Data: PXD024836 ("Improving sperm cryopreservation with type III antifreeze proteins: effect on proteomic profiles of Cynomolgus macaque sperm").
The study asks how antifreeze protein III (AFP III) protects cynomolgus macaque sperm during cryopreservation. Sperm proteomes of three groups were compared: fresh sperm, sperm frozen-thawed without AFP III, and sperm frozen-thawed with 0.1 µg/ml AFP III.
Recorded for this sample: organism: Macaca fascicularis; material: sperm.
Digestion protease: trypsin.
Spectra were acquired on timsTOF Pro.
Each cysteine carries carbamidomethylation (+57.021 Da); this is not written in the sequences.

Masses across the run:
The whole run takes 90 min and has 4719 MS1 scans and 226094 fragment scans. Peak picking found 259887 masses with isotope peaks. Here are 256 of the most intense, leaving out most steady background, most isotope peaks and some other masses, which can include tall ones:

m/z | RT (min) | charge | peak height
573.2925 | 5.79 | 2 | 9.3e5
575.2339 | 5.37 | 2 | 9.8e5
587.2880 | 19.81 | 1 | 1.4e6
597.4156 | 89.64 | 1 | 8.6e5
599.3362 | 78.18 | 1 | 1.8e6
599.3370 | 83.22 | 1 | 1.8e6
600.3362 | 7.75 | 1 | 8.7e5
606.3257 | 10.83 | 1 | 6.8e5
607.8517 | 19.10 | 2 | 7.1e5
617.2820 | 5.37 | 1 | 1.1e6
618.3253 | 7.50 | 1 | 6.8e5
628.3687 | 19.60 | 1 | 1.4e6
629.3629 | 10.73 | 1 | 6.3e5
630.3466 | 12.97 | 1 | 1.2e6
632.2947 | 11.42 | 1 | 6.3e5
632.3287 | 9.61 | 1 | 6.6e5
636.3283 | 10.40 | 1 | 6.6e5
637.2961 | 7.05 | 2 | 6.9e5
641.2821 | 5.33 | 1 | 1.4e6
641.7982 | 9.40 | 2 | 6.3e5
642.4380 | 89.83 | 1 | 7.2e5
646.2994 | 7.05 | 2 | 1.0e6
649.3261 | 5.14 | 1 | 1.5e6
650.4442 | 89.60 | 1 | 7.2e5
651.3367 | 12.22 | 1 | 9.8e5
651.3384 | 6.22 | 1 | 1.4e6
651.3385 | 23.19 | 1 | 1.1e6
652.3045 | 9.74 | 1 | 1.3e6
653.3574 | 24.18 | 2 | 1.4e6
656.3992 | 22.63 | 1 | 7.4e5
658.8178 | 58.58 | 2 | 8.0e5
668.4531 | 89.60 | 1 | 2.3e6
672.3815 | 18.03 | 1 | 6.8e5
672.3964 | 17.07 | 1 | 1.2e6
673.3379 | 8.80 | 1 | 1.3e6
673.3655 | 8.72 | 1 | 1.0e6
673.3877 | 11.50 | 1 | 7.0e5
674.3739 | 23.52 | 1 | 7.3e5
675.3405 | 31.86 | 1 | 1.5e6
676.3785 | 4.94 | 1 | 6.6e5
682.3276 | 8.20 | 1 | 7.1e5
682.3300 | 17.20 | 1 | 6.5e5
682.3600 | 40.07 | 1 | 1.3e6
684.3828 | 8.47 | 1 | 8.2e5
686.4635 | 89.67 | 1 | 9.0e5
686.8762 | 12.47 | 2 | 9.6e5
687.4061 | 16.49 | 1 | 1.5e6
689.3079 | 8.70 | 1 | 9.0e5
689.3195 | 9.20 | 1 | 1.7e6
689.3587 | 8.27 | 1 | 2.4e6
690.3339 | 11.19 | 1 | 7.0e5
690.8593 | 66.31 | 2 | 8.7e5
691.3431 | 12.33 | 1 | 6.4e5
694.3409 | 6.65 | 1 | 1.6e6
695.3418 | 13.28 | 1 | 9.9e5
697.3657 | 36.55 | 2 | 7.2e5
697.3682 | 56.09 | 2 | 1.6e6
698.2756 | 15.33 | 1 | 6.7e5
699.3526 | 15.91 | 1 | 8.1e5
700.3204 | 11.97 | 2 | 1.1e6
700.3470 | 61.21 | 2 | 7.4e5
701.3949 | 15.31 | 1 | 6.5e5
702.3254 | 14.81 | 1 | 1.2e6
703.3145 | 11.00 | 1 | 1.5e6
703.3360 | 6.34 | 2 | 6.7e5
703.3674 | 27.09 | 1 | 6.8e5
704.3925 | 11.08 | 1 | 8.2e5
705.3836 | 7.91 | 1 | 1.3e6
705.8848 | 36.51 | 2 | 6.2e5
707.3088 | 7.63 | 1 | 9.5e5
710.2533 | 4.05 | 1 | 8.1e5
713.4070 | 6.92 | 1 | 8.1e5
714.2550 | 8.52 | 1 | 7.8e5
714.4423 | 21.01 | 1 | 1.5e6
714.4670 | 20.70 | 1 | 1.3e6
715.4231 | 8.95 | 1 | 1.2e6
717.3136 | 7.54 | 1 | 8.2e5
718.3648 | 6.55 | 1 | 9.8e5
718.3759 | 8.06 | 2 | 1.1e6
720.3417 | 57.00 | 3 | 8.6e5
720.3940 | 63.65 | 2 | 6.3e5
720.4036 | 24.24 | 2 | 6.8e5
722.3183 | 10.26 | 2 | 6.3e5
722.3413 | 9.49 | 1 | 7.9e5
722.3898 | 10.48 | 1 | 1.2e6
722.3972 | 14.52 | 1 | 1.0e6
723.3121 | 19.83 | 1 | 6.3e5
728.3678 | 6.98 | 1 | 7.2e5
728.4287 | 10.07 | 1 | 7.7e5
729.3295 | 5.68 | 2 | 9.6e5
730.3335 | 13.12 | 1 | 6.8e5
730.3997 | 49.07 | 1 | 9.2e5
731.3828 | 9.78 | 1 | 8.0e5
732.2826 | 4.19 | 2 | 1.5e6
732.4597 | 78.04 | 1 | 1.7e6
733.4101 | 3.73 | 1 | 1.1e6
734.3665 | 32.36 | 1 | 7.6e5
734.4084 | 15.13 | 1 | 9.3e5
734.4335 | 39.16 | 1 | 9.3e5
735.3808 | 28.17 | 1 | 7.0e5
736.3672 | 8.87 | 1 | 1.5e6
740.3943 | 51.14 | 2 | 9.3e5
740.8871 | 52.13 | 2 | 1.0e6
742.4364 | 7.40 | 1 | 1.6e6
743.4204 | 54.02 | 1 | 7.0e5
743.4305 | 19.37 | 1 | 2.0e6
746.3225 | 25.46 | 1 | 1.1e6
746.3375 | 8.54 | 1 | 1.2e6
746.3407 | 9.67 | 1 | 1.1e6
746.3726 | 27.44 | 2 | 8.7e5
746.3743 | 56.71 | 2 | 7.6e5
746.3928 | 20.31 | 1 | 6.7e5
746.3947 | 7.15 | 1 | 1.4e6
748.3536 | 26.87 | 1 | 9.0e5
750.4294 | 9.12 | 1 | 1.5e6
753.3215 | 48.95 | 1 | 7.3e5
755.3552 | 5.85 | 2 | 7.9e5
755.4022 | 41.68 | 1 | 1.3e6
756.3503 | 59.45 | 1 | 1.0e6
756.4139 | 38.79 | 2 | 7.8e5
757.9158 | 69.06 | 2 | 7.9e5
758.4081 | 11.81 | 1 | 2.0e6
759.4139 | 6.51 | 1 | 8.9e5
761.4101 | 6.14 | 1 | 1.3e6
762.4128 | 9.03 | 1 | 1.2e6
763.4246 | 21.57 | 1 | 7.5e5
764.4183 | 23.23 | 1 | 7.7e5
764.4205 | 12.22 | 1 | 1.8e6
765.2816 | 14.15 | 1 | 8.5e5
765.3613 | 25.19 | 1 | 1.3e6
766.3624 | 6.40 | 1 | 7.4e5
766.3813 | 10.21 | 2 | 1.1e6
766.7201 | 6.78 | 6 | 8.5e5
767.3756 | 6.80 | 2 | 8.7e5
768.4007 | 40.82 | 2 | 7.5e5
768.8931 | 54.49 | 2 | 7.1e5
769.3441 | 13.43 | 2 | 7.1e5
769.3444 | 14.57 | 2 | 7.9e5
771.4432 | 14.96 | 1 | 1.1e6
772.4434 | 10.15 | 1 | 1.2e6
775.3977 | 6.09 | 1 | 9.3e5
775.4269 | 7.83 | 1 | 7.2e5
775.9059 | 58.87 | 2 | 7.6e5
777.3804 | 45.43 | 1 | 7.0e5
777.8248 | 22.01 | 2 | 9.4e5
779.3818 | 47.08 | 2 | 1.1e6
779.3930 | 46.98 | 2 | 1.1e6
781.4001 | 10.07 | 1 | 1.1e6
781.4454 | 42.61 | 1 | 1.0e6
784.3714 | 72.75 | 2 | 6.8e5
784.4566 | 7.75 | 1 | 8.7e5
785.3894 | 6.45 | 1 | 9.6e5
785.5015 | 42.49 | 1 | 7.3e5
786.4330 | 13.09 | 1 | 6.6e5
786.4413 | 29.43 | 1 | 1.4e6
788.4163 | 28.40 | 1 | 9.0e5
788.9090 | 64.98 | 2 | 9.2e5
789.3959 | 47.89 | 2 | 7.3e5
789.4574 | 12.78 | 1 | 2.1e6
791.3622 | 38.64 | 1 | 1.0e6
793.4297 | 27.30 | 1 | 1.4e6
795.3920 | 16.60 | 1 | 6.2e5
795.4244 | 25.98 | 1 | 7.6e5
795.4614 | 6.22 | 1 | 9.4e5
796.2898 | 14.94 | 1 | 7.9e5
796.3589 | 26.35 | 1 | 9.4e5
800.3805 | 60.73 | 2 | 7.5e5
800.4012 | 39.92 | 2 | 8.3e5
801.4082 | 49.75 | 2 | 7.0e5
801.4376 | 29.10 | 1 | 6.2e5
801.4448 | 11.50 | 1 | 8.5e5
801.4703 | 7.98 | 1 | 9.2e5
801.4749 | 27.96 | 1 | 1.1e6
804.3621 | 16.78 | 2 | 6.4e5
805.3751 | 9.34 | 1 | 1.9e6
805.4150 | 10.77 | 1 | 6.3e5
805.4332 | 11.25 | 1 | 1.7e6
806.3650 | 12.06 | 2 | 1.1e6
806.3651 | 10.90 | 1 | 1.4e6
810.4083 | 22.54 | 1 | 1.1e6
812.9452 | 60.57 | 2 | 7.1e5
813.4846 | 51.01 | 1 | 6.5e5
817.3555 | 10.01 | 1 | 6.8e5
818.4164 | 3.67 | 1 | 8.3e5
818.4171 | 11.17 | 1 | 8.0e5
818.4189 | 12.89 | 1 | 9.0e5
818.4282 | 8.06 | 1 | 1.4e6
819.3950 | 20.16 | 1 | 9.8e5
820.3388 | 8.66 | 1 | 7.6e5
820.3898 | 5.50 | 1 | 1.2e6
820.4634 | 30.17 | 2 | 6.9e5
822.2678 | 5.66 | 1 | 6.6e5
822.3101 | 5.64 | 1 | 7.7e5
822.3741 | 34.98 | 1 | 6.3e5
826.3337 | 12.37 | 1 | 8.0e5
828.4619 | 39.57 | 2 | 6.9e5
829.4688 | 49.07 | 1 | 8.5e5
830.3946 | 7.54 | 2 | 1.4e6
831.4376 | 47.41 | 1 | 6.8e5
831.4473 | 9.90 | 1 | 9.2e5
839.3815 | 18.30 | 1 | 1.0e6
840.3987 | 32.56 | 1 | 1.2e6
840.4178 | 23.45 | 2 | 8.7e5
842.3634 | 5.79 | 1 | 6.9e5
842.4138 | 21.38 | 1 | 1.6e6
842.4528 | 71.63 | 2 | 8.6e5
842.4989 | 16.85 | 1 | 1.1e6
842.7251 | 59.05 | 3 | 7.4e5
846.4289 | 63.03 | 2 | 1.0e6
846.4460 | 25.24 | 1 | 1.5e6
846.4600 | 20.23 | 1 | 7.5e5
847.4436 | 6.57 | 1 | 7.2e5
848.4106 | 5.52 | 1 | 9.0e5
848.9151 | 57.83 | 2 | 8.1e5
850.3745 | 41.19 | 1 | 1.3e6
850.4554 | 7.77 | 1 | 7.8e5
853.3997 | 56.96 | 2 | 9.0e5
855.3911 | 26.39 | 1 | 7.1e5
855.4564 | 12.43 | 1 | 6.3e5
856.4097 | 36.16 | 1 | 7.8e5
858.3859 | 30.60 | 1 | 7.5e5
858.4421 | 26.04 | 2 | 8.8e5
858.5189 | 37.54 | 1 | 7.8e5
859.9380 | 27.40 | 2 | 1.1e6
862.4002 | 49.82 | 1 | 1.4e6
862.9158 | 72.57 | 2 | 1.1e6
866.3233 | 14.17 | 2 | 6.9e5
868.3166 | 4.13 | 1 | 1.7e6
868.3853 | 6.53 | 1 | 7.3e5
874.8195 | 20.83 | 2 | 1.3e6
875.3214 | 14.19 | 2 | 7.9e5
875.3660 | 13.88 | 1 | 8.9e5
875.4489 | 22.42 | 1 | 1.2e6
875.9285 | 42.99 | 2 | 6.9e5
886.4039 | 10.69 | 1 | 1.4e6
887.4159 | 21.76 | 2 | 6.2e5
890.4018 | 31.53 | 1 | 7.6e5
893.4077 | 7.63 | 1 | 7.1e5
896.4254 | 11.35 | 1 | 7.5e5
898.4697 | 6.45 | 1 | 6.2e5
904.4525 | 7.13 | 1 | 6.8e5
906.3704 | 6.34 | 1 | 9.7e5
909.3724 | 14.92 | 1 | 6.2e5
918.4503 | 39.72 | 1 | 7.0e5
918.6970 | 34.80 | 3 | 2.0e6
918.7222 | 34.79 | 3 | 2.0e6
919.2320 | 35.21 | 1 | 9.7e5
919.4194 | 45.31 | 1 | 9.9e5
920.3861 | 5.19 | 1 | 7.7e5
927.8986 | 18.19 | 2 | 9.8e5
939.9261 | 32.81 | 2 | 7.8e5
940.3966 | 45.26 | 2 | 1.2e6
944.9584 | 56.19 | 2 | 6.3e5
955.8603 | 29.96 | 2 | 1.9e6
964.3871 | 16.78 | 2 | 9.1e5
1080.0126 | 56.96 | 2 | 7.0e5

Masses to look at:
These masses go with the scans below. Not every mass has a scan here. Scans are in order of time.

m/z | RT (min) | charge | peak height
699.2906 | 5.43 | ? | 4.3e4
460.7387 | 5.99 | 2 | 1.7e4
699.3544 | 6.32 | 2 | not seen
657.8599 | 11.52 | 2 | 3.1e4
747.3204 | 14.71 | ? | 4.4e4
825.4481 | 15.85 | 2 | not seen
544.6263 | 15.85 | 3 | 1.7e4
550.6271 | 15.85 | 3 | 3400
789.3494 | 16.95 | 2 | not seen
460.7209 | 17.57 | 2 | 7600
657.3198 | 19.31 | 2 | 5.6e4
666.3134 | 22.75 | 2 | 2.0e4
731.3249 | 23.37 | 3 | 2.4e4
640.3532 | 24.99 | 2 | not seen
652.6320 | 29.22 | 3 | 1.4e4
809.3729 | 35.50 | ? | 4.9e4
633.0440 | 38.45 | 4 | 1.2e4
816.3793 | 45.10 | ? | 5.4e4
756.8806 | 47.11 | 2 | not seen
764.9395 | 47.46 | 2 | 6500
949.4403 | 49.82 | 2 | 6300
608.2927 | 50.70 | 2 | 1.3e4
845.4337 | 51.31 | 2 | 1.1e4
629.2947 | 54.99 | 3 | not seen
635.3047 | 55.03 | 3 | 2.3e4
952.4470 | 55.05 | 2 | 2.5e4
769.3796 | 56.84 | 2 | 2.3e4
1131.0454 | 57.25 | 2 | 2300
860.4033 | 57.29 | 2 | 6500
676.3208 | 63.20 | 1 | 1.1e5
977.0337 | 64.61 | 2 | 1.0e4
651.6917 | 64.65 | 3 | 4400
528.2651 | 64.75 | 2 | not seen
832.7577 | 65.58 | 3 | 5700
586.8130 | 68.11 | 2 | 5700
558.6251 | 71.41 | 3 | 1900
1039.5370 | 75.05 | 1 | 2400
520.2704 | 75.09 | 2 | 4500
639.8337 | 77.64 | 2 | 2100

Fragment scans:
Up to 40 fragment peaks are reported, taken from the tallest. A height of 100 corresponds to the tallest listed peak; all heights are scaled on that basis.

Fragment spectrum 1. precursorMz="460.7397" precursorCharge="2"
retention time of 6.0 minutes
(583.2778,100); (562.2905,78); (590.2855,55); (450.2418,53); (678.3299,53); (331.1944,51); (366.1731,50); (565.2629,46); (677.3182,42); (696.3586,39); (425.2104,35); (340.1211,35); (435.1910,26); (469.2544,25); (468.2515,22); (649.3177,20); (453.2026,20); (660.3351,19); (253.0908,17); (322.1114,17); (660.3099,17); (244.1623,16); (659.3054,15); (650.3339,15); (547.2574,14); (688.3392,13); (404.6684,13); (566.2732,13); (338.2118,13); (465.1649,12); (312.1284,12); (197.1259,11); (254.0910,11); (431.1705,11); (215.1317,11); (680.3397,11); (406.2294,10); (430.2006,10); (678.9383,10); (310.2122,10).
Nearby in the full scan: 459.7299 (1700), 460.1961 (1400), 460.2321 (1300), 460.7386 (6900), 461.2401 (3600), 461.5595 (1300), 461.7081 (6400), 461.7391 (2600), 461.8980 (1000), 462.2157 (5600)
Interpretation: [Glu->pyro-Glu]-ELIDHSPK
Match confidence: 70%
Runners-up: none close
Annotation: 197.1259: a2, 244.1623: y2, 253.0908: internal DH, 310.2122: a3, 322.1114: internal DHS-H2O, 331.1944: y3, 340.1211: internal DHS, 366.1731: internal IDH, 450.2418: y4-H2O, 453.2026: internal IDHS, 468.2515: y4, 562.2905: a5, 565.2629: y5-H2O, 583.2778: y5, 590.2855: b5, 659.3054: b6-H2O, 677.3182: b6, 696.3586: y6

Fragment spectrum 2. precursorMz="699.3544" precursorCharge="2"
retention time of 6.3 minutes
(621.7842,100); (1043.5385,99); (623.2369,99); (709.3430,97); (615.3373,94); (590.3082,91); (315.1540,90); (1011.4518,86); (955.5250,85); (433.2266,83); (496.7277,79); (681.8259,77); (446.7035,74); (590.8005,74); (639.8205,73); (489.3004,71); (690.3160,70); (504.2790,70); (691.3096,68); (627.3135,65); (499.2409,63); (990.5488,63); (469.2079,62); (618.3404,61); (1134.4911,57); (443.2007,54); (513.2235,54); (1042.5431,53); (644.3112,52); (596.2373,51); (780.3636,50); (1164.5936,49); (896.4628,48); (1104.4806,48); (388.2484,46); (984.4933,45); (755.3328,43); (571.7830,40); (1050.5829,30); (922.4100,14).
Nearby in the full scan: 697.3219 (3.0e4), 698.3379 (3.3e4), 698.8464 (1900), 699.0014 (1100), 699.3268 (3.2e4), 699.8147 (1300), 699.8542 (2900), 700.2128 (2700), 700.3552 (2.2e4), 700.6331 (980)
Interpretation: AFHSSLHETIQK
Match confidence: 99%
Runners-up: none close
Annotation: 388.2484: y3, 443.2007: b4, 489.3004: y4, 496.7277: b9-H2O(2+), 590.3082: y10(2+), 618.3404: y5, 780.3636: b7, 955.5250: y8, 1042.5431: y9

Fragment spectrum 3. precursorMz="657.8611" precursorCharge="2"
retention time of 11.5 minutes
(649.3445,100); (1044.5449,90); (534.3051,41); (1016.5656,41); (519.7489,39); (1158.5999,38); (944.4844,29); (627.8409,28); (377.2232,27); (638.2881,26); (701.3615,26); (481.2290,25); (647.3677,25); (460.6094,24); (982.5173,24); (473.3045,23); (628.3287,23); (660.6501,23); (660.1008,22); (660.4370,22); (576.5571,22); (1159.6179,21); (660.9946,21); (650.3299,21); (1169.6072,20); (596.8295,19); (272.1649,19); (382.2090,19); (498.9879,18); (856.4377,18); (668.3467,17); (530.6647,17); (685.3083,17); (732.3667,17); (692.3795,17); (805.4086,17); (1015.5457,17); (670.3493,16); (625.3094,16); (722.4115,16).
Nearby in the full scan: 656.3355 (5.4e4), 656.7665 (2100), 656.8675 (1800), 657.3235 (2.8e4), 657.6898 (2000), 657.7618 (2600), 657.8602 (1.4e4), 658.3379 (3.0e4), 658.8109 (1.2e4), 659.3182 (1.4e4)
Interpretation: RGPQQTLYVPR
Match confidence: 90%
Runners-up: none close
Annotation: 382.2090: b7-H2O(2+), 534.3051: y4, 649.3445: prec-NH3(2+), 650.3299: b6-H2O, 668.3467: b6, 944.4844: b8

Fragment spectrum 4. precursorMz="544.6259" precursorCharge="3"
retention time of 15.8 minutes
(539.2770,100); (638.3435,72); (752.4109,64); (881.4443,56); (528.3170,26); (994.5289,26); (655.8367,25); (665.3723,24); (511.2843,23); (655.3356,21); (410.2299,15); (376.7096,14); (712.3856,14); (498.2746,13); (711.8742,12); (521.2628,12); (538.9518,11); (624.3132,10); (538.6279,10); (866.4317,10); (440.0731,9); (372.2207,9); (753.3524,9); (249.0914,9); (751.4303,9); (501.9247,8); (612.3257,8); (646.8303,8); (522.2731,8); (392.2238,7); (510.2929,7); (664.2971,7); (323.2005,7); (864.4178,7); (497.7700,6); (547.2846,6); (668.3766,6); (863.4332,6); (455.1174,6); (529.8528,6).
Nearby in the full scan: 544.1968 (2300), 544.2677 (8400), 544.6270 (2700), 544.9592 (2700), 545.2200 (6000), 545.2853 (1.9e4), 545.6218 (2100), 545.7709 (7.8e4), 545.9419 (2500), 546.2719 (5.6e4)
Interpretation: no reliable match

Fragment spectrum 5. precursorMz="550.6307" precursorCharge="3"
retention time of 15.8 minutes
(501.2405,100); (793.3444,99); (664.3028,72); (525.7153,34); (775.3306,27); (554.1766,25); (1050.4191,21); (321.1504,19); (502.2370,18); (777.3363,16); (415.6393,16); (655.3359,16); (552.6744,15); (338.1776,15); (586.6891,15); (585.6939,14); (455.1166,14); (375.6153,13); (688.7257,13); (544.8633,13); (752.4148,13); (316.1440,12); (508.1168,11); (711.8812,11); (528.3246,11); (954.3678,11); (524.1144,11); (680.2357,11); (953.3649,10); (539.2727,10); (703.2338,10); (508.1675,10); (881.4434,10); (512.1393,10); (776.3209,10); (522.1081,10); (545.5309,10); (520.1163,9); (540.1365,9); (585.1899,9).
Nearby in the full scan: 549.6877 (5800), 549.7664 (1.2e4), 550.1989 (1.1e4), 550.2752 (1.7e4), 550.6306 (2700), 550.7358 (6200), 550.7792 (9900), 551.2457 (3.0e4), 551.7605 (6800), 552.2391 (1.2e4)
Interpretation: QVLSEVIESHRPQK
Match confidence: 90%
Runners-up: none close
Annotation: 528.3246: y4, 539.2727: b5-H2O, 655.3359: y11(2+), 711.8812: y12(2+), 752.4148: y6, 881.4434: y7

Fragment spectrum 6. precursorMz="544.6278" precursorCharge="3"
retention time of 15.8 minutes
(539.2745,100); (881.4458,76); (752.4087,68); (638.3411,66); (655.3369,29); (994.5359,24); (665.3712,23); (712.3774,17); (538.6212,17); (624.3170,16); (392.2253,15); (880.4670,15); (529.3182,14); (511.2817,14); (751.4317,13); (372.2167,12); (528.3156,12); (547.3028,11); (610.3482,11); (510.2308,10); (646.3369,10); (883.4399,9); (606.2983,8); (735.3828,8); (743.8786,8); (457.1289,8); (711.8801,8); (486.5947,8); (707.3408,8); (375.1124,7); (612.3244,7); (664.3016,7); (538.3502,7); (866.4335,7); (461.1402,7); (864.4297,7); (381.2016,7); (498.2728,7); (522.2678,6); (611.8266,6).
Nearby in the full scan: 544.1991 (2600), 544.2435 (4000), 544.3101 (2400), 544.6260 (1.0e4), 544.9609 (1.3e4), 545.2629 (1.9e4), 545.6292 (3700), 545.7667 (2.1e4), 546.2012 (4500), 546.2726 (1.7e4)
Interpretation: unknown

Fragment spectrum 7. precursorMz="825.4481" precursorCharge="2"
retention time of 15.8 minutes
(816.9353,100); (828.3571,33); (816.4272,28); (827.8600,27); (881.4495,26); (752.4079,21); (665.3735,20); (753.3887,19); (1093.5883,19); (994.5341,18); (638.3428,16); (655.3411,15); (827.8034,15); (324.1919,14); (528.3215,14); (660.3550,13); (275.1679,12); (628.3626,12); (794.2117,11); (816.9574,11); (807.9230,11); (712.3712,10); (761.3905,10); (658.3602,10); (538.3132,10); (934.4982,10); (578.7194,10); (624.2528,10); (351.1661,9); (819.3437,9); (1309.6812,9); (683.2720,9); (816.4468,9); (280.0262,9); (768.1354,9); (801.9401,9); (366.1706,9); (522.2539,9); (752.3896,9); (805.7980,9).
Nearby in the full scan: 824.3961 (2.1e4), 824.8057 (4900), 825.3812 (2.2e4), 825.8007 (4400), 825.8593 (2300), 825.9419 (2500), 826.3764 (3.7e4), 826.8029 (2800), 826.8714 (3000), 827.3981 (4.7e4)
Same neutral mass as scan 5, at another charge and at about the same time. The peaks in common include scan 5's y4, y6, y7 and y11(2+).
Interpretation: QVLSEVIESHRPQK
Match confidence: 99%
Runners-up: none close
Annotation: 275.1679: y2, 324.1919: b3-NH3, 528.3215: y4, 638.3428: b6-H2O, 655.3411: y11(2+), 665.3735: y5, 752.3896: b13(2+), 752.4079: y6, 816.4468: prec-H2O(2+), 816.9353: prec-NH3(2+), 881.4495: y7, 994.5341: y8, 1093.5883: y9, 1309.6812: y11

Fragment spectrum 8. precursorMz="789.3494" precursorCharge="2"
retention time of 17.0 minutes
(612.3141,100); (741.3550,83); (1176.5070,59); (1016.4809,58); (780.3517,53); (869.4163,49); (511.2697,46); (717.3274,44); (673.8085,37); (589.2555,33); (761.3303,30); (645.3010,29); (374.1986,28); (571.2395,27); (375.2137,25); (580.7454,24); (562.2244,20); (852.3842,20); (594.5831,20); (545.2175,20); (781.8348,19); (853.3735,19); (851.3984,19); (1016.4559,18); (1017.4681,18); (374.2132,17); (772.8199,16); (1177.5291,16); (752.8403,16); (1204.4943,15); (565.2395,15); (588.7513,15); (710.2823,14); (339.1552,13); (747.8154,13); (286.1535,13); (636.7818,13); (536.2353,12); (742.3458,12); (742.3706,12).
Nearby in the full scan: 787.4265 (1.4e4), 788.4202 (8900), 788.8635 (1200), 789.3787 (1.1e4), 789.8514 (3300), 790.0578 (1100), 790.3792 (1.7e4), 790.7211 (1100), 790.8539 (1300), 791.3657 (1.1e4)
Interpretation: GSSGLCFQETHAGAR
Match confidence: 99%
Runners-up: none close
Annotation: 374.2132: y4, 511.2697: y5, 562.2244: b6, 612.3141: y6, 636.7818: y11-NH3(2+), 645.3010: y11(2+), 673.8085: y12(2+), 717.3274: y13(2+), 741.3550: y7, 780.3517: prec-H2O(2+), 851.3984: y8-H2O, 852.3842: y8-NH3, 869.4163: y8, 1016.4809: y9, 1176.5070: y10, 1204.4943: b11

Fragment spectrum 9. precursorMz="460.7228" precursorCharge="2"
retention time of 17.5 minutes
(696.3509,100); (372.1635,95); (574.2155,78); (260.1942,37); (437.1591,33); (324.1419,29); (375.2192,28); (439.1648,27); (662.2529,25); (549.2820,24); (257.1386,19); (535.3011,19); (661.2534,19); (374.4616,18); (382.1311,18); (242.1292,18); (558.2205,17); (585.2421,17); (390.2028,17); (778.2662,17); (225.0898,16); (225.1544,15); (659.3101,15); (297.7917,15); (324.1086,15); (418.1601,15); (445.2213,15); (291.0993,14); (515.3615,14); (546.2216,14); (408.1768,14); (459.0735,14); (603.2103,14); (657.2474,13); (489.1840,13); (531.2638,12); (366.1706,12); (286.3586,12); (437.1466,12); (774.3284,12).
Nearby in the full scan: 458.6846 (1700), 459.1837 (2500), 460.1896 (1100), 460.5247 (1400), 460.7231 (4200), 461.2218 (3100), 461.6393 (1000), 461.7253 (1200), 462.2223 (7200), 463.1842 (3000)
Interpretation: SHFSSDLK
Match confidence: 95%
Runners-up: none close
Annotation: 260.1942: y2, 372.1635: b3, 375.2192: y3, 437.1591: internal FSSD, 445.2213: y4-NH3, 531.2638: y5-H2O, 546.2216: b5, 549.2820: y5, 661.2534: b6, 696.3509: y6, 774.3284: b7

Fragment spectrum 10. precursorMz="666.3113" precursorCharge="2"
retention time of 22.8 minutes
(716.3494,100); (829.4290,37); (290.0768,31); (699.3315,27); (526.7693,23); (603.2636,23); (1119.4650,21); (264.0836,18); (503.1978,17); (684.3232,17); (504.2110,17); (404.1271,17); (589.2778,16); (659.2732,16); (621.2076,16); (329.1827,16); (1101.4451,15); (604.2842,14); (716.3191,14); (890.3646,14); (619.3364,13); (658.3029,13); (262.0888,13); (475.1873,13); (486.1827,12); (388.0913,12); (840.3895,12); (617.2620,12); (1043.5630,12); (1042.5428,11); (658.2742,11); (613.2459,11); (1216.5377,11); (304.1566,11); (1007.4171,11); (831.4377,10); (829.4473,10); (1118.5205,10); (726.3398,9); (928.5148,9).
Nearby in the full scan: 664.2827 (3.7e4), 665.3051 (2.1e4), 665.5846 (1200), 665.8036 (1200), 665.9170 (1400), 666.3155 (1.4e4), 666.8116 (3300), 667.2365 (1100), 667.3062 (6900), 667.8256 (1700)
Interpretation: CENVLLSPDER
Match confidence: 99%
Runners-up: none close
Annotation: 262.0888: a2, 290.0768: b2, 304.1566: y2, 404.1271: b3, 503.1978: b4, 603.2636: y5, 699.3315: y6-NH3, 716.3494: y6, 829.4473: y7, 928.5148: y8, 1042.5428: y9

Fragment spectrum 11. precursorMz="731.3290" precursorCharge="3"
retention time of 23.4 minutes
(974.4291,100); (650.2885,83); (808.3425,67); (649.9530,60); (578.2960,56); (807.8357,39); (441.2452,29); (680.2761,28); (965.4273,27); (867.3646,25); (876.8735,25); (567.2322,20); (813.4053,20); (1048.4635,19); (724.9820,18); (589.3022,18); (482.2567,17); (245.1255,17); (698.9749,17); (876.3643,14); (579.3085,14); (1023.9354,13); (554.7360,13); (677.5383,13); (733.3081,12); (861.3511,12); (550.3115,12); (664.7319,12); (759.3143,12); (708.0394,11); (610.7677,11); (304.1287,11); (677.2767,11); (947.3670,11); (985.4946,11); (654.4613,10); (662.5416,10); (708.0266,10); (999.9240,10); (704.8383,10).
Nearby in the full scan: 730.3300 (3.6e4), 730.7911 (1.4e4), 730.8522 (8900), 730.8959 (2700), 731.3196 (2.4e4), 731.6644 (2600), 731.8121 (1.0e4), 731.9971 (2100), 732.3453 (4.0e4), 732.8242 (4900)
Interpretation: PFPVHPGTPECCTHEGLEK
Match confidence: 90%
Runners-up: none close
Annotation: 245.1255: b2, 441.2452: b4, 567.2322: y9(2+), 578.2960: b5, 589.3022: internal PVHPGT, 649.9530: y17(3+), 650.2885: y17(3+) 13C, 680.2761: y11(2+), 698.9749: y18(3+), 759.3143: y13(2+), 807.8357: y14(2+), 808.3425: y14(2+) 13C, 813.4053: y7, 867.3646: y15-H2O(2+), 876.3643: y15(2+), 876.8735: y15(2+) 13C, 965.4273: y17-H2O(2+), 974.4291: y17(2+)

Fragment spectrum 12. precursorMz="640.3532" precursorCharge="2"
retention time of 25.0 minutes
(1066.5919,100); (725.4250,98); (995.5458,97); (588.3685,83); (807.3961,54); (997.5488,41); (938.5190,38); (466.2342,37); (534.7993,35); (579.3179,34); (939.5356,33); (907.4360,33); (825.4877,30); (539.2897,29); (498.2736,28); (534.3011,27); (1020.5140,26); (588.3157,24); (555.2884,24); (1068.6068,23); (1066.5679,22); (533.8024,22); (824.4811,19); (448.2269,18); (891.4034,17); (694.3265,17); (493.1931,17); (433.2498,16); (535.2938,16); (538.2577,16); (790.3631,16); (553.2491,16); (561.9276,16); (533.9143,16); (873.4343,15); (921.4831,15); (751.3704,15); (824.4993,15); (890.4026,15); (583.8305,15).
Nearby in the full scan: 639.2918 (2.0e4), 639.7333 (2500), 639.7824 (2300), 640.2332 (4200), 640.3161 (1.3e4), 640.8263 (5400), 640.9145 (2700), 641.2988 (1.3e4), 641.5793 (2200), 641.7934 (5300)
Interpretation: NVAGNVHGGTILK
Match confidence: 99%
Runners-up: none close
Annotation: 498.2736: y10(2+), 533.8024: y11(2+), 534.3011: y11(2+) 13C, 534.7993: y11(2+) 13C2, 538.2577: b6-NH3, 555.2884: b6, 588.3685: y6, 725.4250: y7, 824.4993: y8, 890.4026: b10-NH3, 907.4360: b10, 995.5458: y10, 1020.5140: b11, 1066.5919: y11

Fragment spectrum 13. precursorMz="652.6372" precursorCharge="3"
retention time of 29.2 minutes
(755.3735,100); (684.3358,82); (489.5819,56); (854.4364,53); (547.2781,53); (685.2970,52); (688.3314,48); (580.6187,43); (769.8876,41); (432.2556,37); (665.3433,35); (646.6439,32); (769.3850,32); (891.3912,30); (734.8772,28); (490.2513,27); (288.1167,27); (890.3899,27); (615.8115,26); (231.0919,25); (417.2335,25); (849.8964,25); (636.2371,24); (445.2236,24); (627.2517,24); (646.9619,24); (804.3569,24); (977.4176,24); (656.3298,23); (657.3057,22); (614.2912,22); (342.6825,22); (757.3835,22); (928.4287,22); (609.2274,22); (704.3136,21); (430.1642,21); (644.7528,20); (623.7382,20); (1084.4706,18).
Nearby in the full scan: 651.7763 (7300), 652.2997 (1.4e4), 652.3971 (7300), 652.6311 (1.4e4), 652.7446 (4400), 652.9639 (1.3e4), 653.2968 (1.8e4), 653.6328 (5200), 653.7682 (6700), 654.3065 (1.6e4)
Interpretation: TDAMAHVAGFTVAHDVSAR
Match confidence: 90%
Runners-up: none close
Annotation: 288.1167: b3, 432.2556: y4, 547.2781: y5, 580.6187: y17(3+), 615.8115: y12(2+), 627.2517: b6, 646.6439: prec-H2O(3+), 646.9619: prec-NH3(3+), 656.3298: y13-H2O(2+), 665.3433: y13(2+), 684.3358: y6, 755.3735: y7, 769.3850: y15(2+), 769.8876: y15(2+) 13C, 854.4364: y8, 1084.4706: b11-H2O

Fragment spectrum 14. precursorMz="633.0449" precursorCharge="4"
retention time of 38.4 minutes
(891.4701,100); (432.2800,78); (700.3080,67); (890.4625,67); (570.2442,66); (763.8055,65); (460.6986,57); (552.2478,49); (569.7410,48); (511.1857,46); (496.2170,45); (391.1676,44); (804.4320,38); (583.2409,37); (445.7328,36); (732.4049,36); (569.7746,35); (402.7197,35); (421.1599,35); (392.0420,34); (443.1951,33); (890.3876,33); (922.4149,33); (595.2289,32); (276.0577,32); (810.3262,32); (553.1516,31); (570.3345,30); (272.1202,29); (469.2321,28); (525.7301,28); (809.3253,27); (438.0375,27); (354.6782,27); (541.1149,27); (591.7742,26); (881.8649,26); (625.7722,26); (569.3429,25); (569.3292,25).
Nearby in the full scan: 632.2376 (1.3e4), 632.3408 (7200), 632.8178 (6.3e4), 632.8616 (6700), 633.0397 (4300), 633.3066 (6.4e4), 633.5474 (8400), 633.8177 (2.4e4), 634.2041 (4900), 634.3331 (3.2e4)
Interpretation: ADFSHNHISEICDLSAYHALTK
Match confidence: 90%
Runners-up: none close
Annotation: 421.1599: b4, 432.2800: y4, 445.7328: y8(2+), 496.2170: b9-H2O(2+), 569.3429: y5, 569.7410: b10(2+), 570.2442: b10(2+) 13C, 732.4049: y6, 763.8055: b13(2+), 809.3253: b7, 890.3876: b16-H2O(2+), 890.4625: y8, 922.4149: b8

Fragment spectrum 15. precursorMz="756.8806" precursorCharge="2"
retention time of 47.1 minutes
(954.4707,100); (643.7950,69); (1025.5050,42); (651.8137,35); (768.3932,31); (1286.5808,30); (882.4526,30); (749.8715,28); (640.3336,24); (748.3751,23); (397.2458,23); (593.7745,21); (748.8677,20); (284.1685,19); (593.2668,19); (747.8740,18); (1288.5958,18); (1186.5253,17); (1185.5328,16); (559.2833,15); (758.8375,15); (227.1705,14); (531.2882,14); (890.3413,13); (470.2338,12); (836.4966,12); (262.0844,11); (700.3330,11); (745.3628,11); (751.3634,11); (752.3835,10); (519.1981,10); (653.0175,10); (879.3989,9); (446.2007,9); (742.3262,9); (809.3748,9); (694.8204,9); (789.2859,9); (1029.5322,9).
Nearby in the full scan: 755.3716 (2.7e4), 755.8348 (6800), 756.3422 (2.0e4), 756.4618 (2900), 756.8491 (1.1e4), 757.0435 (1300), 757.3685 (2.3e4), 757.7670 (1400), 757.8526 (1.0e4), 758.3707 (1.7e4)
Interpretation: LITCAWQNEIHK
Match confidence: 99%
Runners-up: none close
Annotation: 227.1705: b2, 262.0844: internal TC, 284.1685: y2, 397.2458: y3, 446.2007: internal ITCA, 470.2338: b4-H2O, 519.1981: internal TCAW, 531.2882: a5, 559.2833: b5, 593.2668: y9(2+), 640.3336: y5, 643.7950: y10(2+), 700.3330: y11(2+), 745.3628: b6, 747.8740: prec-H2O(2+), 748.3751: prec-H2O(2+) 13C, 751.3634: y6-NH3, 768.3932: y6, 954.4707: y7, 1025.5050: y8, 1185.5328: y9, 1286.5808: y10

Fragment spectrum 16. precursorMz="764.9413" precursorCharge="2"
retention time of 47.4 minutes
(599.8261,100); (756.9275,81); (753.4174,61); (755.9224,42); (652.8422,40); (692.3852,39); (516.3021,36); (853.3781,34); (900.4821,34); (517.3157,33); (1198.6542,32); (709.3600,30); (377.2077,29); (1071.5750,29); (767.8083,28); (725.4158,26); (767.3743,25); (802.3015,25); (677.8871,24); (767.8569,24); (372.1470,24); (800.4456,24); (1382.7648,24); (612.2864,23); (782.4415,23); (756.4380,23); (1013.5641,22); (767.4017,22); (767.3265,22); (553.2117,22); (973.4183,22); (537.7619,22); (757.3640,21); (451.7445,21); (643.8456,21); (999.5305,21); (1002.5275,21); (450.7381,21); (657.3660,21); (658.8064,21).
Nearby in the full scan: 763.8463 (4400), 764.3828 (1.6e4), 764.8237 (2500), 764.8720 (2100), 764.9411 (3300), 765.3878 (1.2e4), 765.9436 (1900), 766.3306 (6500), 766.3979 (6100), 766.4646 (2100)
Interpretation: RPLVASEFLGQLAK
Match confidence: 90%
Runners-up: none close
Annotation: 599.8261: b11(2+), 677.8871: y13-H2O(2+), 753.4174: b7, 900.4821: b8, 1013.5641: b9, 1198.6542: b11, 1382.7648: b13

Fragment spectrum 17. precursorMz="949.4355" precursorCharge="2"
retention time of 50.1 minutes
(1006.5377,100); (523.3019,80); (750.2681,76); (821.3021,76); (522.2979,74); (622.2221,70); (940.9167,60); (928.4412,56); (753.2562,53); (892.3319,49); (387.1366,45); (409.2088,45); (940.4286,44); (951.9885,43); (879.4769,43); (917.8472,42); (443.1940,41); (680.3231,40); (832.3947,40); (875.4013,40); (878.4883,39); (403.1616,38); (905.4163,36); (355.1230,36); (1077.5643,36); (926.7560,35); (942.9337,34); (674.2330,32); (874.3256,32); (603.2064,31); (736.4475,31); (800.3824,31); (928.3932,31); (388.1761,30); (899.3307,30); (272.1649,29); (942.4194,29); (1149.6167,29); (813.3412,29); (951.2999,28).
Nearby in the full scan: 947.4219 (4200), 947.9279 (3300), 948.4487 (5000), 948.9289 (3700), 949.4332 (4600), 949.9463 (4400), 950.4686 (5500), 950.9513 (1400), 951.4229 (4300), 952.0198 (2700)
Interpretation: MSWSEEAAQNAK[Carbamyl]IFSR
Match confidence: 40%
Runners-up: none close
Annotation: 409.2088: y3, 522.2979: y4, 603.2064: b5-H2O, 750.2681: b6, 821.3021: b7, 874.3256: b8-H2O, 875.4013: y15-NH3(2+), 878.4883: y7, 892.3319: b8, 940.4286: prec-H2O(2+), 940.9167: prec-NH3(2+), 1006.5377: y8, 1077.5643: y9

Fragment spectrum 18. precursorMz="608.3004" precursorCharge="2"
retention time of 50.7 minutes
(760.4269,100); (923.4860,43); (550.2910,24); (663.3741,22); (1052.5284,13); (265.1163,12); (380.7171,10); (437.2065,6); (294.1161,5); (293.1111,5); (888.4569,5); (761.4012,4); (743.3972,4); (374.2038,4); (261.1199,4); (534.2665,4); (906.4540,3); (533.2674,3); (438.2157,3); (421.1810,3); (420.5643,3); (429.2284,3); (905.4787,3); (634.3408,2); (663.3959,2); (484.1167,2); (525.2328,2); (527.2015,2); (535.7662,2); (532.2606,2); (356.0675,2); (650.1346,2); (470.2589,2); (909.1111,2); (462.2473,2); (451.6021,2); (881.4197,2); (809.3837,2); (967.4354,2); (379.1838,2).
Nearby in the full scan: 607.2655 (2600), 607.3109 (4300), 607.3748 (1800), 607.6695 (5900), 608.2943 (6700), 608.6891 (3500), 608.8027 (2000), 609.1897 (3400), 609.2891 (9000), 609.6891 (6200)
Interpretation: YEYPLIFDR
Match confidence: 99%
Runners-up: none close
Annotation: 261.1199: internal YP, 265.1163: a2, 293.1111: b2, 374.2038: internal YPL, 380.7171: y6(2+), 437.2065: y3, 462.2473: y7(2+), 533.2674: y4-NH3, 550.2910: y4, 663.3741: y5, 743.3972: y6-NH3, 760.4269: y6, 905.4787: y7-H2O, 906.4540: y7-NH3, 923.4860: y7, 1052.5284: y8

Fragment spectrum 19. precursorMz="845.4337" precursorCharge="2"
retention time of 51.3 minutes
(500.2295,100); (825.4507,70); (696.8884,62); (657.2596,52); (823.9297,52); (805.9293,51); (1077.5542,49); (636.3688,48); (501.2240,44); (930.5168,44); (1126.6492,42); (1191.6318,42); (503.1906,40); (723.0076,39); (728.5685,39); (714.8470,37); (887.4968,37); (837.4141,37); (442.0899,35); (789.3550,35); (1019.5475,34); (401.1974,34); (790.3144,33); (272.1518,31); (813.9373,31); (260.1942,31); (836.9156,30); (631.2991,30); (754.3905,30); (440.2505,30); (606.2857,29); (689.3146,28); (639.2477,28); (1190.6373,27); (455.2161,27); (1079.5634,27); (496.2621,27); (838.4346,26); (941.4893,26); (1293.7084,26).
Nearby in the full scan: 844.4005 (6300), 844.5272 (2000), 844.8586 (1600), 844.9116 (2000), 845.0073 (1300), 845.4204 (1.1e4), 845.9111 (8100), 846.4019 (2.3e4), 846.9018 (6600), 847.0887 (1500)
Interpretation: AEVEAIM[Oxidation]EQLK[Carbamyl]ELK
Match confidence: 30%
Runners-up: AEVEAIM[Oxidation]EQLKELK[Carbamyl], 10%
Positional isomers that this scan does not fully resolve.
Annotation under the best match: 260.1942: y2, 500.2295: b5, 836.9156: prec-NH3(2+), 837.4141: prec-NH3(2+) 13C, 930.5168: y7, 1077.5542: y8, 1190.6373: y9

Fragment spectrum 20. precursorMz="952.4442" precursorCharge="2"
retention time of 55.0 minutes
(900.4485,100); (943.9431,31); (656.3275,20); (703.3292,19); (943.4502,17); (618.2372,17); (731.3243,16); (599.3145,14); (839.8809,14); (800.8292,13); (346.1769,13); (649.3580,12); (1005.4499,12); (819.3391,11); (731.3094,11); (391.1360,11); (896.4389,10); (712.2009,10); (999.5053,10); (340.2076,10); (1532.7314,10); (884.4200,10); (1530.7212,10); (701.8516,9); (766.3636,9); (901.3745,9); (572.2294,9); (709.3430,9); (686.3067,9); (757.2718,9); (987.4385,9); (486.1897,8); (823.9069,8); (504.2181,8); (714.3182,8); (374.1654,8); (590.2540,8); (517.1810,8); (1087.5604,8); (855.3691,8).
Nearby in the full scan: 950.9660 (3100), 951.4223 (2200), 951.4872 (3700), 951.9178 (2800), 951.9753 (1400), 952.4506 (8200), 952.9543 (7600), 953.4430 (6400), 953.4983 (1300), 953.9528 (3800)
Interpretation: EMLEDISSVPFGHLDSK
Match confidence: 90%
Runners-up: none close
Annotation: 346.1769: a3, 374.1654: b3, 599.3145: y5, 618.2372: b5, 656.3275: y6, 703.3292: a6, 731.3243: b6, 900.4485: y8, 943.4502: prec-H2O(2+), 943.9431: prec-NH3(2+), 999.5053: y9, 1530.7212: y14

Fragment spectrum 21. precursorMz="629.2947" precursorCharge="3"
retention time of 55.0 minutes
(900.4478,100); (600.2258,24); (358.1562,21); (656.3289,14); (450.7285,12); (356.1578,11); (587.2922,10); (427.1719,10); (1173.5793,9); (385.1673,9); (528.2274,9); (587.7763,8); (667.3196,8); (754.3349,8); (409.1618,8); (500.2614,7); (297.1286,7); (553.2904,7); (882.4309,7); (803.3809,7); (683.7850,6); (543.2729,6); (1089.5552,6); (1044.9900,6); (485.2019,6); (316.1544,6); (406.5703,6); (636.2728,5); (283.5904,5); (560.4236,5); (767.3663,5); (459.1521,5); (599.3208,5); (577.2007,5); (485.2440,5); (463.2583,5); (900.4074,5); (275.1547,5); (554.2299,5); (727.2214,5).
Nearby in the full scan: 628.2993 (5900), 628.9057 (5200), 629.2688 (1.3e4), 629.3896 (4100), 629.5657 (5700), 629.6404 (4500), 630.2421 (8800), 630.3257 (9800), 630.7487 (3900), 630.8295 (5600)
Against scan 20, this peptide measures about 18.01 Da lighter. Shared peaks include scan 20's y6 and y8. Moved by the same mass: that scan's b3 to 356.1578, b5 to 600.2258.
Interpretation: [Glu->pyro-Glu]-EMLEDISSVPFGHLDSK
Match confidence: 70%
Runners-up: none close
Annotation: 356.1578: b3, 358.1562: internal LED, 450.7285: y8(2+), 485.2019: b4, 500.2614: y9(2+), 587.2922: y11(2+), 600.2258: b5, 656.3289: y6, 882.4309: y8-H2O, 900.4478: y8, 1173.5793: y11

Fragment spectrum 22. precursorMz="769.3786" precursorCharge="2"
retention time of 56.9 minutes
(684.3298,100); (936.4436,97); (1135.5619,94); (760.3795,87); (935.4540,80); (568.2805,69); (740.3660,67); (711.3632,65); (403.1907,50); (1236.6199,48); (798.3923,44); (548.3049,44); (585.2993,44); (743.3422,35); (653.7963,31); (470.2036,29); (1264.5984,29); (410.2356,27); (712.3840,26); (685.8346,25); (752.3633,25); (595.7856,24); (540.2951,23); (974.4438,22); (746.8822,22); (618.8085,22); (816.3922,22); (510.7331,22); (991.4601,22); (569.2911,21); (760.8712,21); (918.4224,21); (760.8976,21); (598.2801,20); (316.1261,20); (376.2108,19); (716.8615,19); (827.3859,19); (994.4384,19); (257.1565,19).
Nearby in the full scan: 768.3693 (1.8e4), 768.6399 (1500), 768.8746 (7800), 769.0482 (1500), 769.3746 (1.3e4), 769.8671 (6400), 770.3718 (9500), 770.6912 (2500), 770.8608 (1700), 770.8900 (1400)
Interpretation: GLMTTVHSYTATQK
Match confidence: 99%
Runners-up: none close
Annotation: 257.1565: y2-H2O, 376.2108: y3, 403.1907: b4, 548.3049: y5, 568.2805: y10(2+), 585.2993: b6-H2O, 618.8085: y11(2+), 684.3298: y12(2+), 711.3632: y6, 740.3660: b7, 760.3795: prec-H2O(2+), 760.8712: prec-NH3(2+), 798.3923: y7, 827.3859: b8, 918.4224: y8-NH3, 935.4540: y8, 1135.5619: y10, 1236.6199: y11

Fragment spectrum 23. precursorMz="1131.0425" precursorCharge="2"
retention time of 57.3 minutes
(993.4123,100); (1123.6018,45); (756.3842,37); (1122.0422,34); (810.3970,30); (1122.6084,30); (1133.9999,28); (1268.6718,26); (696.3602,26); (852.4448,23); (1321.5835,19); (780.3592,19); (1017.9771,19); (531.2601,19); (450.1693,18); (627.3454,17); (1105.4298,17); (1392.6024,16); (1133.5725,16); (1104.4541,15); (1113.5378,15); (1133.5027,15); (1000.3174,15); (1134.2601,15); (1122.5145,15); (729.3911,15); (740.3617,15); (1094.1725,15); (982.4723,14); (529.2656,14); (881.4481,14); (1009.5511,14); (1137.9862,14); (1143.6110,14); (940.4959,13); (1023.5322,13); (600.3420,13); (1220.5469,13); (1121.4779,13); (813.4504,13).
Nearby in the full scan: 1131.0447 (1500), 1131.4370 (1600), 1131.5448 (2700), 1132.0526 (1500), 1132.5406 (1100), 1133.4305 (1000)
Interpretation: LNATNIELATVQPGQNFHM[Oxidation]F
Match confidence: 80%
Runners-up: LNATNIELATVQP[Oxidation]GQNFHMF, 5%
Positional isomers that this scan does not fully resolve.
Annotation under the best match: 450.1693: y3, 627.3454: b6, 756.3842: b7, 852.4448: b8-NH3, 940.4959: b9, 993.4123: y8, 1023.5322: b10-H2O, 1104.4541: y9-NH3, 1121.4779: y9, 1122.0422: prec-H2O(2+), 1122.5145: prec-NH3(2+), 1122.6084: b11-H2O, 1123.6018: b11-NH3, 1220.5469: y10, 1268.6718: b12, 1321.5835: y11, 1392.6024: y12

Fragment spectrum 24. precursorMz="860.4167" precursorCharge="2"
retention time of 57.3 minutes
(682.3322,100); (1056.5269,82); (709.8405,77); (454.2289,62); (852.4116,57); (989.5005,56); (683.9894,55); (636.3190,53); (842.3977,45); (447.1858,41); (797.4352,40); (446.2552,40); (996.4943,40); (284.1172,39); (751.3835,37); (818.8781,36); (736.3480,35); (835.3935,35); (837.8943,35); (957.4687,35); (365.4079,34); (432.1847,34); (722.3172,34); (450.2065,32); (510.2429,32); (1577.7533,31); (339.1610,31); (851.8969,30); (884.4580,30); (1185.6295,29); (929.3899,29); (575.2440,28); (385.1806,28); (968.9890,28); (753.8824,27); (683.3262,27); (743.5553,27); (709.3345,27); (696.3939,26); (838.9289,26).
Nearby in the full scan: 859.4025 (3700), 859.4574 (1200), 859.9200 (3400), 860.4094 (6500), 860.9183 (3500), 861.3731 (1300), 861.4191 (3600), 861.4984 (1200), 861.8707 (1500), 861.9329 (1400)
Interpretation: DSVFSQVCTHLDALK
Match confidence: 40%
Runners-up: none close
Annotation: 446.2552: y4, 636.3190: y11(2+), 696.3939: y6, 722.3172: b13-NH3(2+), 851.8969: prec-NH3(2+), 957.4687: y8

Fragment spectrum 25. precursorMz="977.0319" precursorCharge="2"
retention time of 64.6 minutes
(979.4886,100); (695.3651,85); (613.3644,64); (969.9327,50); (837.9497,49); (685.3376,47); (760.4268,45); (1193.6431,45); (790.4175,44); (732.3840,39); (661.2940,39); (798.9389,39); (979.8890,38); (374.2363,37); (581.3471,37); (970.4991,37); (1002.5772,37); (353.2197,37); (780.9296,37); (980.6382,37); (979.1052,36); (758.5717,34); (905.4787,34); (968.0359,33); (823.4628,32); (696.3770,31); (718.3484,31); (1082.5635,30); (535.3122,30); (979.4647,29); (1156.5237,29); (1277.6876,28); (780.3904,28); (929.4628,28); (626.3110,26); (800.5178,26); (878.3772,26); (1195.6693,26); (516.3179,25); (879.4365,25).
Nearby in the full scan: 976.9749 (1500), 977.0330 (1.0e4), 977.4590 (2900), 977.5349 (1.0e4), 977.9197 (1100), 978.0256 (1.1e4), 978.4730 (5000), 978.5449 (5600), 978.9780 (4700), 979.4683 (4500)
Interpretation: PIAAQVDKEQLFPAAQVK
Match confidence: 75%
Runners-up: none close
Annotation: 353.2197: b4, 374.2363: y3, 516.3179: y5, 613.3644: y6, 695.3651: b7, 760.4268: y7, 790.4175: b15(2+), 823.4628: b8, 968.0359: prec-H2O(2+), 1193.6431: b11

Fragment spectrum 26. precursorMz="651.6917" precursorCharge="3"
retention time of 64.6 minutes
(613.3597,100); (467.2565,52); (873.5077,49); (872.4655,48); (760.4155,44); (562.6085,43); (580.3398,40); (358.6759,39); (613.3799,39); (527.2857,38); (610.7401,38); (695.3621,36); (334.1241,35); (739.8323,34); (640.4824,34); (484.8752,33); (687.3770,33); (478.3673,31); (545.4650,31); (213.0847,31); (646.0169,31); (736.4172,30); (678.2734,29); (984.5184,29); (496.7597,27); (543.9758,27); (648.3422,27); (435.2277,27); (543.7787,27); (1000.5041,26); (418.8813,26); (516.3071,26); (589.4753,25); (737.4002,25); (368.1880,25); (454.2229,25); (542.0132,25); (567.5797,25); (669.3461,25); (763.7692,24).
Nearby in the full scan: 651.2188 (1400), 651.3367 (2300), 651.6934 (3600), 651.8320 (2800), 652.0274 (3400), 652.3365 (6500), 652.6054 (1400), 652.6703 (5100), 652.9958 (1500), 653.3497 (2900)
Interpretation: PIAAQVDKEQLFPAAQVK
Match confidence: 90%
Runners-up: none close
Annotation: 368.1880: internal PAAQ, 467.2565: internal PAAQV, 516.3071: y5, 580.3398: b6, 613.3597: y6, 646.0169: prec-NH3(3+), 695.3621: b7, 873.5077: y8

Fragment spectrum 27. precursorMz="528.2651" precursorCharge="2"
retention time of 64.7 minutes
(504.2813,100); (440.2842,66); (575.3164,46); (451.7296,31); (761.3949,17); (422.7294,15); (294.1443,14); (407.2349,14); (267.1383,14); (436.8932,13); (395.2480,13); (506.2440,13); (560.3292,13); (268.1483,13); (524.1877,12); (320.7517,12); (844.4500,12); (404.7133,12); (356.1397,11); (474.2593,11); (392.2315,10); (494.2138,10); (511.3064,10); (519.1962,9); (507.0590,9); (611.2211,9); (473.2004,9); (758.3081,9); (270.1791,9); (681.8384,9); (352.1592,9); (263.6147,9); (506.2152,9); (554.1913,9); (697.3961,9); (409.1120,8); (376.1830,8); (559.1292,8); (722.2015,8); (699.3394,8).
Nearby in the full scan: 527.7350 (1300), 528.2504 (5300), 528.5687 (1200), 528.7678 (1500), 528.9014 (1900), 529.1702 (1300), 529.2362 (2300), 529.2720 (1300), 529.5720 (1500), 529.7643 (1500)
Interpretation: FFWAPIM[Oxidation]K
Match confidence: 99%
Runners-up: none close
Annotation: 294.1443: y2, 440.2842: y4-CH4SO, 504.2813: y4, 575.3164: y5, 697.3961: y6-CH4SO, 761.3949: y6

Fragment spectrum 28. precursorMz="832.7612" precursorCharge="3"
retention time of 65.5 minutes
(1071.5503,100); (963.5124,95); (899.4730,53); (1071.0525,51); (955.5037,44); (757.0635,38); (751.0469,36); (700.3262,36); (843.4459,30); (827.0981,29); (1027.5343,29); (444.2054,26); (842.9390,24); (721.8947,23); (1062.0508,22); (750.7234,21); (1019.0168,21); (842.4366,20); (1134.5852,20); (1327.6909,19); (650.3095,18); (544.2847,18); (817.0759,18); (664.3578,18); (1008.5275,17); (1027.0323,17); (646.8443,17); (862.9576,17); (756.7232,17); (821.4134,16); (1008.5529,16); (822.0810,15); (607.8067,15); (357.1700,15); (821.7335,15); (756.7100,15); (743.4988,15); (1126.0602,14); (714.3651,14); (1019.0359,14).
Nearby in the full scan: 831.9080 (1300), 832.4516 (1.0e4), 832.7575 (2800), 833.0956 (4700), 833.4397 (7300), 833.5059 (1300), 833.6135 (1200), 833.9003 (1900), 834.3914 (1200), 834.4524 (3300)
Interpretation: DLQSQQLDQILQNHTEIVFAR
Match confidence: 90%
Runners-up: none close
Annotation: 357.1700: b3, 444.2054: b4, 607.8067: y10(2+), 664.3578: y11(2+), 700.3262: b6, 756.7232: y19(3+), 757.0635: y19(3+) 13C, 827.0981: prec-NH3(3+), 842.4366: y14(2+), 842.9390: y14(2+) 13C, 843.4459: y14(2+) 13C2, 955.5037: y8-NH3, 1027.0323: y17(2+), 1027.5343: y17(2+) 13C, 1062.0508: y18-NH3(2+), 1126.0602: b19(2+), 1134.5852: y19(2+), 1327.6909: y11

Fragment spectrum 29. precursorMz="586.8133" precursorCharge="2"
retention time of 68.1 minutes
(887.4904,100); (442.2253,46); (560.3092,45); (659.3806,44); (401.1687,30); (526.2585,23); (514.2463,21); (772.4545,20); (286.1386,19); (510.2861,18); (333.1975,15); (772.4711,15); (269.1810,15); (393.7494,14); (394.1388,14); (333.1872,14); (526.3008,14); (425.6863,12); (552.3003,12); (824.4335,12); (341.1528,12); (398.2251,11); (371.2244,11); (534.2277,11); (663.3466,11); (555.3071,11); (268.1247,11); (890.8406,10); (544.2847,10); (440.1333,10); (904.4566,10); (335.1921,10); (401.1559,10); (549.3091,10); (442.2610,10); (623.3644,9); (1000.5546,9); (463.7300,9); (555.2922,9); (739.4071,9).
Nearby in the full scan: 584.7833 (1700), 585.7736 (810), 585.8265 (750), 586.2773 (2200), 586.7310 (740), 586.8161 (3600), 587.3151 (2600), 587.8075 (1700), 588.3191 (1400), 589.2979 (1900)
Interpretation: DGLDLVNIWK
Match confidence: 99%
Runners-up: none close
Annotation: 268.1247: b3-H2O, 286.1386: b3, 333.1872: y2, 401.1687: b4, 442.2253: internal DLVN, 514.2463: b5, 560.3092: y4, 659.3806: y5, 772.4711: y6, 887.4904: y7, 1000.5546: y8

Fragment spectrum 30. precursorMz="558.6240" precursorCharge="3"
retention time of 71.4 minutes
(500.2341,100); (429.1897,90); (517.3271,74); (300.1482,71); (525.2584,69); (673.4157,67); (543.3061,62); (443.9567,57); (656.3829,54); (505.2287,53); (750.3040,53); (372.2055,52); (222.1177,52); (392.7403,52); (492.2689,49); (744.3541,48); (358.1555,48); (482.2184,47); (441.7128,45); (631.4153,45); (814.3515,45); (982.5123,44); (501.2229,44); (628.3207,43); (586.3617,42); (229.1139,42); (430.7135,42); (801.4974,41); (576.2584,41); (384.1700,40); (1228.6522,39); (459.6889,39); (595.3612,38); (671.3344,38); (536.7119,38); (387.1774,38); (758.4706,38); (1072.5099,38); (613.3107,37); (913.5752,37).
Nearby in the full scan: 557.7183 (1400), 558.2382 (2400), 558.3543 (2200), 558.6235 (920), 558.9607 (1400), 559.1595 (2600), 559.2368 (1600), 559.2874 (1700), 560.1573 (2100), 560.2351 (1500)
Interpretation: AEVEAIMEQLK[Carbamyl]ELK
Match confidence: 25%
Runners-up: AEVEAIMEQLKELK[Carbamyl], 15%
Positional isomers that this scan does not fully resolve.
Annotation under the best match: 300.1482: b3, 358.1555: internal EVE, 372.2055: y3-NH3, 429.1897: b4, 482.2184: b5-H2O, 500.2341: b5, 543.3061: y4-NH3, 613.3107: b6, 656.3829: y5-NH3, 673.4157: y5, 744.3541: b7, 801.4974: y6, 1228.6522: y10-NH3

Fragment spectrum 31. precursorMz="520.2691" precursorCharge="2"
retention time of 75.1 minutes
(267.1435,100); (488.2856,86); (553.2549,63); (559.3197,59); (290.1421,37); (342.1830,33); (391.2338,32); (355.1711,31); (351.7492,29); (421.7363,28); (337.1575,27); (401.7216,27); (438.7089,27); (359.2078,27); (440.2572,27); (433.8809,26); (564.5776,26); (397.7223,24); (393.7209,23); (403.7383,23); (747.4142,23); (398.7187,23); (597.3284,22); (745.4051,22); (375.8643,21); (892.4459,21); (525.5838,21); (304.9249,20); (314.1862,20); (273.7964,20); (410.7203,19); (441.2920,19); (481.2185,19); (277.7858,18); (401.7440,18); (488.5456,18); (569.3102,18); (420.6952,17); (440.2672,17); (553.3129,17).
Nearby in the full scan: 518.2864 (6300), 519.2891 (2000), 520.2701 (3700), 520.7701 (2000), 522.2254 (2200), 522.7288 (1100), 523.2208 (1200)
Compared with scan 27, this peptide measures about 15.99 Da lighter. Moved by the same mass: that scan's y4 to 488.2856, y5 to 559.3197, y6 to 745.4051.
Interpretation: FFWAPIMK
Match confidence: 98%
Runners-up: none close
Annotation: 267.1435: a2, 391.2338: y3, 481.2185: b3, 488.2856: y4, 559.3197: y5, 745.4051: y6

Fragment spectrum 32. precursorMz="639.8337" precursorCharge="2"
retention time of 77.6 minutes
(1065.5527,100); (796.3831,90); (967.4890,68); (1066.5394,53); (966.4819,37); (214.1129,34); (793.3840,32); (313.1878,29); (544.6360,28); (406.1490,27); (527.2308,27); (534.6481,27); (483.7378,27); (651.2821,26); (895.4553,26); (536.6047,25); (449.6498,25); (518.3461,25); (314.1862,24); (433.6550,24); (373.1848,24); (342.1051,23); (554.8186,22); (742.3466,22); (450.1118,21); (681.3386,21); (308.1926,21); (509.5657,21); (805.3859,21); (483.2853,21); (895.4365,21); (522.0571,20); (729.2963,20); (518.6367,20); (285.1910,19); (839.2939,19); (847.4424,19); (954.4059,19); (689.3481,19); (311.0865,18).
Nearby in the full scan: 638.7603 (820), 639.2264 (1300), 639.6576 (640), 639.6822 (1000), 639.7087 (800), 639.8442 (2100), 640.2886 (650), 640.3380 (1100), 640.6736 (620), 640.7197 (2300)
Interpretation: NVVAVLEEFMK
Match confidence: 90%
Runners-up: none close
Annotation: 214.1129: b2, 285.1910: a3, 313.1878: b3, 483.2853: b5, 483.7378: y8(2+), 796.3831: y6, 895.4553: y7, 966.4819: y8, 1065.5527: y9

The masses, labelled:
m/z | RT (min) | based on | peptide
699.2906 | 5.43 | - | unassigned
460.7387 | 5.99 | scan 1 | [Glu->pyro-Glu]-ELIDHSPK (uncertain)
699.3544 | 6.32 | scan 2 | AFHSSLHETIQK
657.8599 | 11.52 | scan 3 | RGPQQTLYVPR
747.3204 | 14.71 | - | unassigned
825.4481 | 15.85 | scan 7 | QVLSEVIESHRPQK
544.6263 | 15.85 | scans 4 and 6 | unassigned
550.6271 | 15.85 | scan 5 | QVLSEVIESHRPQK
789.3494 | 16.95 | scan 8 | GSSGLCFQETHAGAR
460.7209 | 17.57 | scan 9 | SHFSSDLK
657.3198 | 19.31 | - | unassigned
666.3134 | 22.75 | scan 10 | CENVLLSPDER
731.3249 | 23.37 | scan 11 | PFPVHPGTPECCTHEGLEK
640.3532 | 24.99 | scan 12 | NVAGNVHGGTILK
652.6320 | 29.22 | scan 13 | TDAMAHVAGFTVAHDVSAR
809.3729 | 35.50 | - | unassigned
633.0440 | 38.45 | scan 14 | ADFSHNHISEICDLSAYHALTK
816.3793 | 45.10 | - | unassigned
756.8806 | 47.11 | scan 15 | LITCAWQNEIHK
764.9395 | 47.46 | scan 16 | RPLVASEFLGQLAK
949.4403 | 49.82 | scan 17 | MSWSEEAAQNAK[Carbamyl]IFSR (only a guess)
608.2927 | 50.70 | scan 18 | YEYPLIFDR
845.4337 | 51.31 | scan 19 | AEVEAIM[Oxidation]EQLK[Carbamyl]ELK (only a guess)
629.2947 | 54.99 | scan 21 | [Glu->pyro-Glu]-EMLEDISSVPFGHLDSK (uncertain)
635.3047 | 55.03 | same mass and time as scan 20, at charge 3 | EMLEDISSVPFGHLDSK
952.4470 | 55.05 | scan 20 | EMLEDISSVPFGHLDSK
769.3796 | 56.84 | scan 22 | GLMTTVHSYTATQK
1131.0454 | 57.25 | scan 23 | LNATNIELATVQPGQNFHM[Oxidation]F (site uncertain)
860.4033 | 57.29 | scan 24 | DSVFSQVCTHLDALK (only a guess)
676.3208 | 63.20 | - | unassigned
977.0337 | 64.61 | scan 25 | PIAAQVDKEQLFPAAQVK (uncertain)
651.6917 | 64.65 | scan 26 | PIAAQVDKEQLFPAAQVK
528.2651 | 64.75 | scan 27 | FFWAPIM[Oxidation]K
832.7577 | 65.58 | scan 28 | DLQSQQLDQILQNHTEIVFAR
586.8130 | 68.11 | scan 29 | DGLDLVNIWK
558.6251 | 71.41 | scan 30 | AEVEAIMEQLK[Carbamyl]ELK (only a guess)
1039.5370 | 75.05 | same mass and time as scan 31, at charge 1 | FFWAPIMK
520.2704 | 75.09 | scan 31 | FFWAPIMK
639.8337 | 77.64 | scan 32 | NVVAVLEEFMK